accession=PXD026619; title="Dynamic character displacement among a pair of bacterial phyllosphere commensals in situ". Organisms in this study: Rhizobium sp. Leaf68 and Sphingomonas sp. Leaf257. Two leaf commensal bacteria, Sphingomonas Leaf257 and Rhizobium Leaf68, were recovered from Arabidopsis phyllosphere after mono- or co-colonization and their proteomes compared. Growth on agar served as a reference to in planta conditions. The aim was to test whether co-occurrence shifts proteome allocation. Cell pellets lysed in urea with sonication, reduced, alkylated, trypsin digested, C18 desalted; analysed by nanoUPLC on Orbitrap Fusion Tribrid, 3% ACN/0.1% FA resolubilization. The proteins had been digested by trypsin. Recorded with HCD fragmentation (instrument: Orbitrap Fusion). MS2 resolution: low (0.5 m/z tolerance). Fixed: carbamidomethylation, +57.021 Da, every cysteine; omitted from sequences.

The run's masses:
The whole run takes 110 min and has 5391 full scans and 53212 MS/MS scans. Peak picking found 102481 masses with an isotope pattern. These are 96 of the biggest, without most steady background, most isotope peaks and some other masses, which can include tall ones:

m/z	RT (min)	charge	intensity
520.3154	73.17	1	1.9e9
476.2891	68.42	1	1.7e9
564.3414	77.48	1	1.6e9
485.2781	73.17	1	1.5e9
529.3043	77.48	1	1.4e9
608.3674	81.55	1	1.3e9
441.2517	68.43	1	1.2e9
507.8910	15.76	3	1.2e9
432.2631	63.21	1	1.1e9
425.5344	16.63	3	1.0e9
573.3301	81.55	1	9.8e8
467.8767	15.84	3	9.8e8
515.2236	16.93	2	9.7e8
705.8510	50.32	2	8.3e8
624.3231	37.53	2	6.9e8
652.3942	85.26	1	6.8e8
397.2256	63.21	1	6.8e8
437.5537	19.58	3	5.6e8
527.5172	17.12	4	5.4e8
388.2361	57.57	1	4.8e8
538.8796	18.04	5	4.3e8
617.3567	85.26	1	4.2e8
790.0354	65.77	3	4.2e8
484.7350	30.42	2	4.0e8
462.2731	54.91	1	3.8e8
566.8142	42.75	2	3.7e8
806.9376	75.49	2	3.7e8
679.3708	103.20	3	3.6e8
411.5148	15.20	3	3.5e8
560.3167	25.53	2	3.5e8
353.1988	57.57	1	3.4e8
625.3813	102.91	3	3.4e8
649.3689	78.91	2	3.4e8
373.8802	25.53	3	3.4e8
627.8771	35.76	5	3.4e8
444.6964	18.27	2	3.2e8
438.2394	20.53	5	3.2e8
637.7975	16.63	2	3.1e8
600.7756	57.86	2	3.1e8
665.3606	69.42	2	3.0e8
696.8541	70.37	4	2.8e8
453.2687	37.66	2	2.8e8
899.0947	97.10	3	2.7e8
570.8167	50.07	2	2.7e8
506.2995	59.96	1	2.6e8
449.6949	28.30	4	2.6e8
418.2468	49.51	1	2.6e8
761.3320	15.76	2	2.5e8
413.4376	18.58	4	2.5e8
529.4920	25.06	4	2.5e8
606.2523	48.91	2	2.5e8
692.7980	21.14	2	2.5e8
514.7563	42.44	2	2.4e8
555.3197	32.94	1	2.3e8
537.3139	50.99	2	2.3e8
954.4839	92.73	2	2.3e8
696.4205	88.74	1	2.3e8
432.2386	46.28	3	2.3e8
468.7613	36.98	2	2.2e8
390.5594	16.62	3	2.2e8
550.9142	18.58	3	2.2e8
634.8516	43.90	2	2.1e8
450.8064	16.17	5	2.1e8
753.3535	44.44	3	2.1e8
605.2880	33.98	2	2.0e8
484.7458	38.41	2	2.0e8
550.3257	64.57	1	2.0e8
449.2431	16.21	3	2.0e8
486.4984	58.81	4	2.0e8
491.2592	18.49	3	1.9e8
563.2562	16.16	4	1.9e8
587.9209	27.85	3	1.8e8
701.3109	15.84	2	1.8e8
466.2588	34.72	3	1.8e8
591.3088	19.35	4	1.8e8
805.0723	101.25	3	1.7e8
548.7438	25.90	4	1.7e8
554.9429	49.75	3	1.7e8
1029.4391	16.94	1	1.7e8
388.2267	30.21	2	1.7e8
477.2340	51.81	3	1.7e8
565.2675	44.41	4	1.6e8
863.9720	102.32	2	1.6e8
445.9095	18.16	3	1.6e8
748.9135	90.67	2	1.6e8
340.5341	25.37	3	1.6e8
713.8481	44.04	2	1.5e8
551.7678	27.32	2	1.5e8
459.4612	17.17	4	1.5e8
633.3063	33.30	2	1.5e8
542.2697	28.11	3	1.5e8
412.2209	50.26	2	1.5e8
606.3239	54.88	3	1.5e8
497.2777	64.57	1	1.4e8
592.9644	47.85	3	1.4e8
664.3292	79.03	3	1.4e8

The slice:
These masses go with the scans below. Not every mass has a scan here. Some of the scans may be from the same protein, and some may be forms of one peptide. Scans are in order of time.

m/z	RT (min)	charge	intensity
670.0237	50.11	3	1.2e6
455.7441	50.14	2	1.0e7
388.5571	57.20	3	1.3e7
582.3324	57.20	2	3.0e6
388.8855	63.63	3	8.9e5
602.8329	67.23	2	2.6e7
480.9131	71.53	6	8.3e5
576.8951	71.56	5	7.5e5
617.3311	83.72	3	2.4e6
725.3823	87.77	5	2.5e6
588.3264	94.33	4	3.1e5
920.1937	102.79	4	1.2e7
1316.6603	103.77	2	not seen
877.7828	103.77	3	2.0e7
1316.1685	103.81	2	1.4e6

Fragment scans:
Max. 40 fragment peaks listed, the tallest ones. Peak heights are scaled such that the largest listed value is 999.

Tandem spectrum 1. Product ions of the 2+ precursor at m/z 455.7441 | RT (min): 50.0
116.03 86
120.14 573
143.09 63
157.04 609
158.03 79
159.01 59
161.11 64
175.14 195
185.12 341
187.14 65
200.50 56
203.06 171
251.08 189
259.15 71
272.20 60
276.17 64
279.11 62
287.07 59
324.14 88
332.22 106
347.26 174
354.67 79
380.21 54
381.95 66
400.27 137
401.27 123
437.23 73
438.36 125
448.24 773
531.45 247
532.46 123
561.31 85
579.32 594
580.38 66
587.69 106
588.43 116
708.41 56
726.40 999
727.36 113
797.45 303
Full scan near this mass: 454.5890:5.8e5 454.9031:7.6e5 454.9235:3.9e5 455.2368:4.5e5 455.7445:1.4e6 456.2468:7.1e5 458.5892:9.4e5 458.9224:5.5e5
What each peak is: y_1 175.14 | y_2 276.17 | y_3 347.26 | y_4 448.24 | y_5 579.32 | y_6 726.40 | y_7 797.45 | b_2 185.12 | b_3 332.22 | y_2-NH3 259.15 | y_5-H2O 561.31 | y_6-H2O(2+) 354.67 | a_2 or y_1-H2O 157.04 | imm. F 120.14 | y_5+i 580.38 | y_6+i 727.36
Ranking:
1. LAFMTATR	high, 99%
Source protein: Carboxymethylenebutenolidase (GGR46_003282, A0A7W6JWF8, Sphingomonas kyeonggiensis)

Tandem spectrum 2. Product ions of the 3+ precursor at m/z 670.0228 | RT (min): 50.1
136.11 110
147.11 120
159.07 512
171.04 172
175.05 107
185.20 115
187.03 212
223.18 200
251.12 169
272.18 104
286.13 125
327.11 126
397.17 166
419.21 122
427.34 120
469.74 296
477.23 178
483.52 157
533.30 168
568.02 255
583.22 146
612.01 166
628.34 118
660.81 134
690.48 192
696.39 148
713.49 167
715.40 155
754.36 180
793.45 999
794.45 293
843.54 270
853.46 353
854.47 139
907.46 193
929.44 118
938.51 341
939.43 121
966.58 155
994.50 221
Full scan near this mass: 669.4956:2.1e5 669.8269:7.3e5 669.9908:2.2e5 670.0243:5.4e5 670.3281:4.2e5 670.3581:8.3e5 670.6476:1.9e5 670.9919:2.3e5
What each peak is: y_1 175.05 | y_2 272.18 | y_5 628.34 | y_6 715.40 | y_8 843.54 | b_7 754.36 | b_8 853.46 | b_8(2+) 427.34 | b_9 966.58 | b_11(2+) 583.22 | b_12(2+) 612.01 | y_9-H2O(2+) 477.23 | b_8+i 854.47
Ranking:
1. RPQADSVVLAQGASLENPR	high, 99%
Source protein: Acid phosphatase (N4G62_13010, A0ABU5LSN5, Sphingomonas sanguinis)

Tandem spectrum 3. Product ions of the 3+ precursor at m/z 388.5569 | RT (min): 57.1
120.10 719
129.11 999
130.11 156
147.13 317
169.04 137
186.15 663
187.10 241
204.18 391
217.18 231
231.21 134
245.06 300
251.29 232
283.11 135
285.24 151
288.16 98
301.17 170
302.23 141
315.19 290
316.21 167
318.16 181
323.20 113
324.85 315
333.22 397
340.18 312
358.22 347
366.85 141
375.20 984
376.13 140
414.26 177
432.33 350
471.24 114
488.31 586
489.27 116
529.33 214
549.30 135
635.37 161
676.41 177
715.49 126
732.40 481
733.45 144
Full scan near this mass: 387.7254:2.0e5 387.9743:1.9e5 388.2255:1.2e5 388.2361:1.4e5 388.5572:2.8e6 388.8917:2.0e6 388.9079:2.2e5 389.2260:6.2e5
What each peak is: y_1 147.13 | y_2 204.18 | y_3 318.16 | y_4 375.20 | y_5 488.31 | y_5(2+) 245.06 | y_6 635.37 | y_7 732.40 | y_7(2+) 366.85 | b_3 285.24 | b_4 432.33 | b_5 529.33 | b_6 676.41 | y_2-H2O 186.15 | y_3-NH3 301.17 | y_5-NH3 471.24 | b_4-H2O 414.26 | a_2 or y_1-H2O 129.11 | imm. F 120.10 | y_4+i 376.13 | y_5+i 489.27 | y_7+i 733.45
Ranking:
1. VGKFPFIGNGK	high, 99%
Source protein: Dihydrolipoyl dehydrogenase (SB4_11535, A0A147ISF6, Sphingomonas sanguinis)

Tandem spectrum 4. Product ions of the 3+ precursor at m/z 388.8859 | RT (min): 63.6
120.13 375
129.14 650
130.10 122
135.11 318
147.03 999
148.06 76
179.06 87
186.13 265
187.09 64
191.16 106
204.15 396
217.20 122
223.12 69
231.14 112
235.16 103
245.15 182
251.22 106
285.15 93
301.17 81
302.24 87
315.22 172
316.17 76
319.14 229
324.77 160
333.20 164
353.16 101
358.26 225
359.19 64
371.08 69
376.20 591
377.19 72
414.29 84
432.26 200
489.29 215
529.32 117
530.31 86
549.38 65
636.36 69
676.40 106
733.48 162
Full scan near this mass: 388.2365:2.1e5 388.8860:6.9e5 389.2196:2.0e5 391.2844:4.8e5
Against scan 3, this peptide measures about 0.99 Da heavier. Recurring here: that scan's b_3, b_4, b_5, b_6, y_1, y_2 and y_5(2+).
What each peak is: y_1 147.03 | y_2 204.15 | y_3 319.14 | y_4 376.20 | y_5 489.29 | y_5(2+) 245.15 | y_6 636.36 | y_7 733.48 | b_3 285.15 | b_4 432.26 | b_5 529.32 | b_6 676.40 | y_2-H2O 186.13 | y_3-H2O 301.17 | b_4-H2O 414.29 | a_2 or y_1-H2O 129.14 | y_4-H2O or y_7-H2O(2+) 358.26 | imm. F 120.13 | y_4+i 377.19
Ranking:
1. VGKFPFIGN(deam)GK	high, 99%
Source protein: Dihydrolipoyl dehydrogenase (SB4_11535, A0A147ISF6, Sphingomonas sanguinis)

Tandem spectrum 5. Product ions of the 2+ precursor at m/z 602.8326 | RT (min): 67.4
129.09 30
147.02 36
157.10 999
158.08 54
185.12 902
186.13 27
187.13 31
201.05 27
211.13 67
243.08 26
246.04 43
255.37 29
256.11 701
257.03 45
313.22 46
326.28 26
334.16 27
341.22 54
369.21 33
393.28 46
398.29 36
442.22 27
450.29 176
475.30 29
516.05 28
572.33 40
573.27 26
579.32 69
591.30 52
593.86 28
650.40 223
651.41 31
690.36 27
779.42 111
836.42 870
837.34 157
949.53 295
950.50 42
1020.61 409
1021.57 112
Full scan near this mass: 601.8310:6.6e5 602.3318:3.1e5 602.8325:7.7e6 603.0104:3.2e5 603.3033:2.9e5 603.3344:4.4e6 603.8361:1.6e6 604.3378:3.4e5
What each peak is: y_1 147.02 | y_2 246.04 | y_3 393.28 | y_4 450.29 | y_5 579.32 | y_6 650.40 | y_7 779.42 | y_8 836.42 | y_9 949.53 | y_9(2+) 475.30 | y_10 1020.61 | b_2 185.12 | b_3 256.11 | b_4 369.21 | y_1-H2O 129.09 | a_2 157.10 | a_4 341.22 | a_5 398.29 | parent-H2O(2+) 593.86 | y_6+i 651.41 | y_8+i 837.34 | y_9+i 950.50 | y_10+i 1021.57
Ranking:
1. AIALGEAEGFVK	high, 99%
Source protein: Dihydrolipoyl dehydrogenase (SB4_11535, A0A147ISF6, Sphingomonas sanguinis)

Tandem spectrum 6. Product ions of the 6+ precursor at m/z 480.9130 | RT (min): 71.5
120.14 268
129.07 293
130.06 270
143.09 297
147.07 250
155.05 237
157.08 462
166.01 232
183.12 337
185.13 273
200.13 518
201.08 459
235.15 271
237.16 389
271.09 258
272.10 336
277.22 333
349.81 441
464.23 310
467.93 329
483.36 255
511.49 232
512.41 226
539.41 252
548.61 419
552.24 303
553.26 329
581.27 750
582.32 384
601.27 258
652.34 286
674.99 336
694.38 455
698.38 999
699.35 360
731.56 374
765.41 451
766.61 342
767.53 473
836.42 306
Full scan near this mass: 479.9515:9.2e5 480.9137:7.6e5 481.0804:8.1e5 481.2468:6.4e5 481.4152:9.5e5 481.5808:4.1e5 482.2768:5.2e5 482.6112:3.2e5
What each peak is: y_1 147.07 | y_4 464.23 | y_5 601.27 | y_6 698.38 | y_6(2+) 349.81 | y_8(2+) 467.93 | y_13(2+) 731.56 | b_6 581.27 | b_7 694.38 | b_8 765.41 | b_9 836.42 | b_10(2+) 483.36 | b_14(2+) 674.99 | y_1-H2O 129.07 | b_6+i 582.32 | y_6+i 699.35
Ranking:
1. ASHEGVIAAEAIAQALGNKDVHPHAMDK	fairly high, 90%
Source protein: Dihydrolipoyl dehydrogenase (SB4_11535, A0A147ISF6, Sphingomonas sanguinis)

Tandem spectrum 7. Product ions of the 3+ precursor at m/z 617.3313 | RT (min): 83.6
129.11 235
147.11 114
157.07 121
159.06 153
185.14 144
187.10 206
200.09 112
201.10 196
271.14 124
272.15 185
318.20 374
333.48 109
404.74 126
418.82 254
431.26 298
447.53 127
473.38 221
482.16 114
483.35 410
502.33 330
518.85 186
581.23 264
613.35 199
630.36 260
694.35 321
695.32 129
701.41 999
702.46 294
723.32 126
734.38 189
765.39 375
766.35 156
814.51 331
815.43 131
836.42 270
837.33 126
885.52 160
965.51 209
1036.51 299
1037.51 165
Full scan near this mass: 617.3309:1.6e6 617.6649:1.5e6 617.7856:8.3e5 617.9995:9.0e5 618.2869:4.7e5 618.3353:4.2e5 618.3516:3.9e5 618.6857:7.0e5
Compared with scan 6, this peptide measures about 1030.46 Da lighter. The peaks in common include scan 6's b_6, b_7, b_8, b_9, b_10(2+) and y_1.
What each peak is: y_1 147.11 | y_3 318.20 | y_4 431.26 | y_5 502.33 | y_6 630.36 | y_7 701.41 | y_8 814.51 | y_9 885.52 | b_2 159.06 | b_5 482.16 | b_6 581.23 | b_7 694.35 | b_8 765.39 | b_9 836.42 | b_9(2+) 418.82 | b_10 965.51 | b_10(2+) 483.35 | b_11 1036.51 | b_11(2+) 518.85 | y_1-H2O 129.11 | y_6-NH3 613.35 | b_7+i 695.32 | y_7+i 702.46 | b_8+i 766.35 | y_8+i 815.43 | b_9+i 837.33 | b_11+i 1037.51
Ranking:
1. ASHEGVIAAEAIAQALGNK	high, 99%
Source protein: Dihydrolipoyl dehydrogenase (SB4_11535, A0A147ISF6, Sphingomonas sanguinis)

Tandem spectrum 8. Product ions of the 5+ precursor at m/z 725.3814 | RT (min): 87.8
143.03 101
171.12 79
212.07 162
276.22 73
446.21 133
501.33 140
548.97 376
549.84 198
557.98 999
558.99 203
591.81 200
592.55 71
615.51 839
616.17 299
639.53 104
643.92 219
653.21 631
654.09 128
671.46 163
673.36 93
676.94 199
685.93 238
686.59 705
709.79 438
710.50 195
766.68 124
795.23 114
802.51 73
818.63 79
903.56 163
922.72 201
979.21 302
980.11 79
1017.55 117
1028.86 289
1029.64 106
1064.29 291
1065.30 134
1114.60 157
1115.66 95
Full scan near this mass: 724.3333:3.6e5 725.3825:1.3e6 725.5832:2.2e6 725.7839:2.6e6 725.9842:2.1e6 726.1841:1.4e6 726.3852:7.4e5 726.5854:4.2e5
What each peak is: y_2 276.22 | y_4 446.21 | y_6 673.36 | y_7 802.51 | y_8 903.56 | y_9 1017.55 | y_10 1114.60 | y_10(2+) 557.98 | b_2 143.03 | b_16(2+) 818.63 | b_17(3+) 591.81 | b_18(2+) 922.72 | b_18(3+) 615.51 | b_19(2+) 979.21 | b_19(3+) 653.21 | b_20(2+) 1028.86 | b_21(2+) 1064.29 | b_21(3+) 709.79 | b_23(3+) 766.68 | y_10+i 1115.66
Ranking:
1. AAM(ox)KGPDGKVETAEFSHAIVAIGIVPNTENIGLEK	fairly high, 90%
Source protein: Dihydrolipoyl dehydrogenase (SB4_11535, A0A147ISF6, Sphingomonas sanguinis)

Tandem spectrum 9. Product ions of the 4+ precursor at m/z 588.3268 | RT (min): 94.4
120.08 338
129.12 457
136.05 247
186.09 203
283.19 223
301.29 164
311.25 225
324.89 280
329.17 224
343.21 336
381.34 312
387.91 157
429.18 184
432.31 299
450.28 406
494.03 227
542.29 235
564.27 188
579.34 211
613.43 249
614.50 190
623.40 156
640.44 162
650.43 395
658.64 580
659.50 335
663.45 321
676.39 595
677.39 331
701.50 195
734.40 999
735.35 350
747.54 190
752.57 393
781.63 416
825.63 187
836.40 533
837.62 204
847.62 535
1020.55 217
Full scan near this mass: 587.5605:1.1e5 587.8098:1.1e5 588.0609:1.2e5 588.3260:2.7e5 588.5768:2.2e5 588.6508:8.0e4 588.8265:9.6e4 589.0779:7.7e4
Compared with scan 5, the neutral mass is about 1145.63 Da heavier. Shared peaks include that scan's y_4, y_5, y_6, y_8 and y_10.
What each peak is: y_4 450.28 | y_5 579.34 | y_6 650.43 | y_8 836.40 | y_10 1020.55 | y_16(2+) 781.63 | y_19(3+) 640.44 | b_4 432.31 | b_6 676.39 | b_14(2+) 701.50 | a_2 or y_1-H2O 129.12 | imm. F 120.08 | b_6+i 677.39
Ranking:
1. VGKFPFIGN(deam)GKAIALGEAEGFVK	fairly high, 85%
Source protein: Dihydrolipoyl dehydrogenase (SB4_11535, A0A147ISF6, Sphingomonas sanguinis)

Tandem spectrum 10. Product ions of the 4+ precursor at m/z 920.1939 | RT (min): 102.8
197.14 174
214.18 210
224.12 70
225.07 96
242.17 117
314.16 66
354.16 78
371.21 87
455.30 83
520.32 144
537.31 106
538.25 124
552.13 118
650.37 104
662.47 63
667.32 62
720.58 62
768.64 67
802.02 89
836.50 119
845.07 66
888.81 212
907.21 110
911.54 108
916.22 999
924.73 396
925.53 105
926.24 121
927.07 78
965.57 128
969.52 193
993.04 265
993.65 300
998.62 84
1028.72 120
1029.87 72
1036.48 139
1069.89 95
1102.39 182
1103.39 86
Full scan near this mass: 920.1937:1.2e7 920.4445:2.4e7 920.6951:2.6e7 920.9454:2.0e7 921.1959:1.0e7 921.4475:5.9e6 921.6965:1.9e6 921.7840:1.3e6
What each peak is: y_5 537.31 | y_6 650.37 | y_8 836.50 | y_9 965.57 | y_17(2+) 924.73 | y_18(3+) 662.47 | y_19(2+) 1028.72 | y_22(3+) 802.02 | y_23(3+) 845.07 | y_24(3+) 888.81 | y_25(3+) 926.24 | y_26(3+) 969.52 | y_29(3+) 1069.89 | b_2 242.17 | b_3 371.21 | y_5-NH3 520.32 | b_2-H2O 224.12 | b_3-NH3 354.16 | b_4-NH3 455.30 | a_2 or y_2-H2O 214.18 | y_18(2+) or y_27(3+) 993.04 | y_20(2+) or y_10 1102.39
Ranking:
1. QLETTEAELMETVFAHPTISESMHESVLAAYGR	high, 99%
Source protein: Dihydrolipoyl dehydrogenase (SB4_11535, A0A147ISF6, Sphingomonas sanguinis)

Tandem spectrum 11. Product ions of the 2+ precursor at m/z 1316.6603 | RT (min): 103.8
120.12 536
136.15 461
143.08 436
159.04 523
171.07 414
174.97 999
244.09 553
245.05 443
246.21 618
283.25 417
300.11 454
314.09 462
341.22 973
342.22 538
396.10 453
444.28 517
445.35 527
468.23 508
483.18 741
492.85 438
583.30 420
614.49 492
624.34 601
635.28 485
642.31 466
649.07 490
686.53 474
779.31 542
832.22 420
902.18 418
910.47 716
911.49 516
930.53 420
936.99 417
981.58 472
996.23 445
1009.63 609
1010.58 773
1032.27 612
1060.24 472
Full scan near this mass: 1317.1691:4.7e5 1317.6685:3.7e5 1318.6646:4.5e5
What each peak is: y_1 174.97 | y_2 246.21 | y_4 444.28 | y_18(2+) 996.23 | y_20(2+) 1060.24 | b_2 159.04 | b_7 642.31 | b_8 779.31 | b_9 910.47 | b_10 1009.63 | b_7-H2O 624.34 | imm. Y 136.15 | b_9+i 911.49
Ranking:
1. TGELLGAHMVGAEVTEMIQ(deam)GYVVAR	very low, 35%
Source protein: Dihydrolipoyl dehydrogenase (SB4_11535, A0A147ISF6, Sphingomonas sanguinis), if the peptide is right

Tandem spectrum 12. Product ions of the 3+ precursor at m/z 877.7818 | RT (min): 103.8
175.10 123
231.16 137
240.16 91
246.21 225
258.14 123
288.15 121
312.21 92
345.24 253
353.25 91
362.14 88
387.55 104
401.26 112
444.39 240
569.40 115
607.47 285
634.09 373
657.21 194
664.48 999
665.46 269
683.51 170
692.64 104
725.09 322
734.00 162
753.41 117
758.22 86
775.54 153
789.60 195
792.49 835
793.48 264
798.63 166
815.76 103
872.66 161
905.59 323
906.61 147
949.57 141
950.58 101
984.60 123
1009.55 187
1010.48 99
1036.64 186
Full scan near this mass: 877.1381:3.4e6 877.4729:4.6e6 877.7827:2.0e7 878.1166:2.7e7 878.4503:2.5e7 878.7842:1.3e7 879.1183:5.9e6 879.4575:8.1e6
What each peak is: y_1 175.10 | y_2 246.21 | y_3 345.24 | y_4 444.39 | y_5 607.47 | y_6 664.48 | y_7 792.49 | y_8 905.59 | y_9 1036.64 | b_3 288.15 | b_4 401.26 | b_10 1009.55 | b_12(2+) 569.40 | b_13(2+) 634.09 | b_15(2+) 734.00 | b_16(2+) 798.63 | b_19(2+) 984.60 | b_15-H2O(2+) 725.09 | b_16-H2O(2+) 789.60 | b_14(2+) or y_12(2+) 683.51 | y_6+i 665.46 | y_7+i 793.48 | y_8+i 906.61 | b_10+i 1010.48
Ranking:
1. TGELLGAHMVGAEVTEMIQGYVVAR	high, 99%
Source protein: Dihydrolipoyl dehydrogenase (SB4_11535, A0A147ISF6, Sphingomonas sanguinis)

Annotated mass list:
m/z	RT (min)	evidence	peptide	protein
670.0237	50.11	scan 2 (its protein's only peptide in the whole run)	RPQADSVVLAQGASLENPR	Acid phosphatase (A0ABU5LSN5) (rests on one peptide)
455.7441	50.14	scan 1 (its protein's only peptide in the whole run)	LAFMTATR	Carboxymethylenebutenolidase (A0A7W6JWF8) (rests on one peptide)
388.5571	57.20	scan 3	VGKFPFIGNGK	Dihydrolipoyl dehydrogenase (A0A147ISF6)
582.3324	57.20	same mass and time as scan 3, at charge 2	VGKFPFIGNGK	Dihydrolipoyl dehydrogenase (A0A147ISF6)
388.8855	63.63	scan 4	VGKFPFIGN(deam)GK	Dihydrolipoyl dehydrogenase (A0A147ISF6)
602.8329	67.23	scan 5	AIALGEAEGFVK	Dihydrolipoyl dehydrogenase (A0A147ISF6)
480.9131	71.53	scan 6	ASHEGVIAAEAIAQALGNKDVHPHAMDK	Dihydrolipoyl dehydrogenase (A0A147ISF6)
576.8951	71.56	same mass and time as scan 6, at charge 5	ASHEGVIAAEAIAQALGNKDVHPHAMDK	Dihydrolipoyl dehydrogenase (A0A147ISF6)
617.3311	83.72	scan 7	ASHEGVIAAEAIAQALGNK	Dihydrolipoyl dehydrogenase (A0A147ISF6)
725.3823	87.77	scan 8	AAM(ox)KGPDGKVETAEFSHAIVAIGIVPNTENIGLEK	Dihydrolipoyl dehydrogenase (A0A147ISF6)
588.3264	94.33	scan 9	VGKFPFIGN(deam)GKAIALGEAEGFVK	Dihydrolipoyl dehydrogenase (A0A147ISF6)
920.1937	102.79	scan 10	QLETTEAELMETVFAHPTISESMHESVLAAYGR	Dihydrolipoyl dehydrogenase (A0A147ISF6)
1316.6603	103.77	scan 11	TGELLGAHMVGAEVTEMIQ(deam)GYVVAR (only a guess)	Dihydrolipoyl dehydrogenase (A0A147ISF6), if the peptide is right
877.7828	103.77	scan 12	TGELLGAHMVGAEVTEMIQGYVVAR	Dihydrolipoyl dehydrogenase (A0A147ISF6)
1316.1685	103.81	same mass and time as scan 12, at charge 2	TGELLGAHMVGAEVTEMIQGYVVAR	Dihydrolipoyl dehydrogenase (A0A147ISF6)

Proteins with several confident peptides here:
- Scans 3, 4, 5, 6, 7, 8, 9, 10 and 12: 8 peptides of Dihydrolipoyl dehydrogenase (SB4_11535, A0A147ISF6, Sphingomonas sanguinis). These scans cover residues 248-282, 321-348, 380-402 and 409-466 of its 470 residues. Scan 11 may belong here too.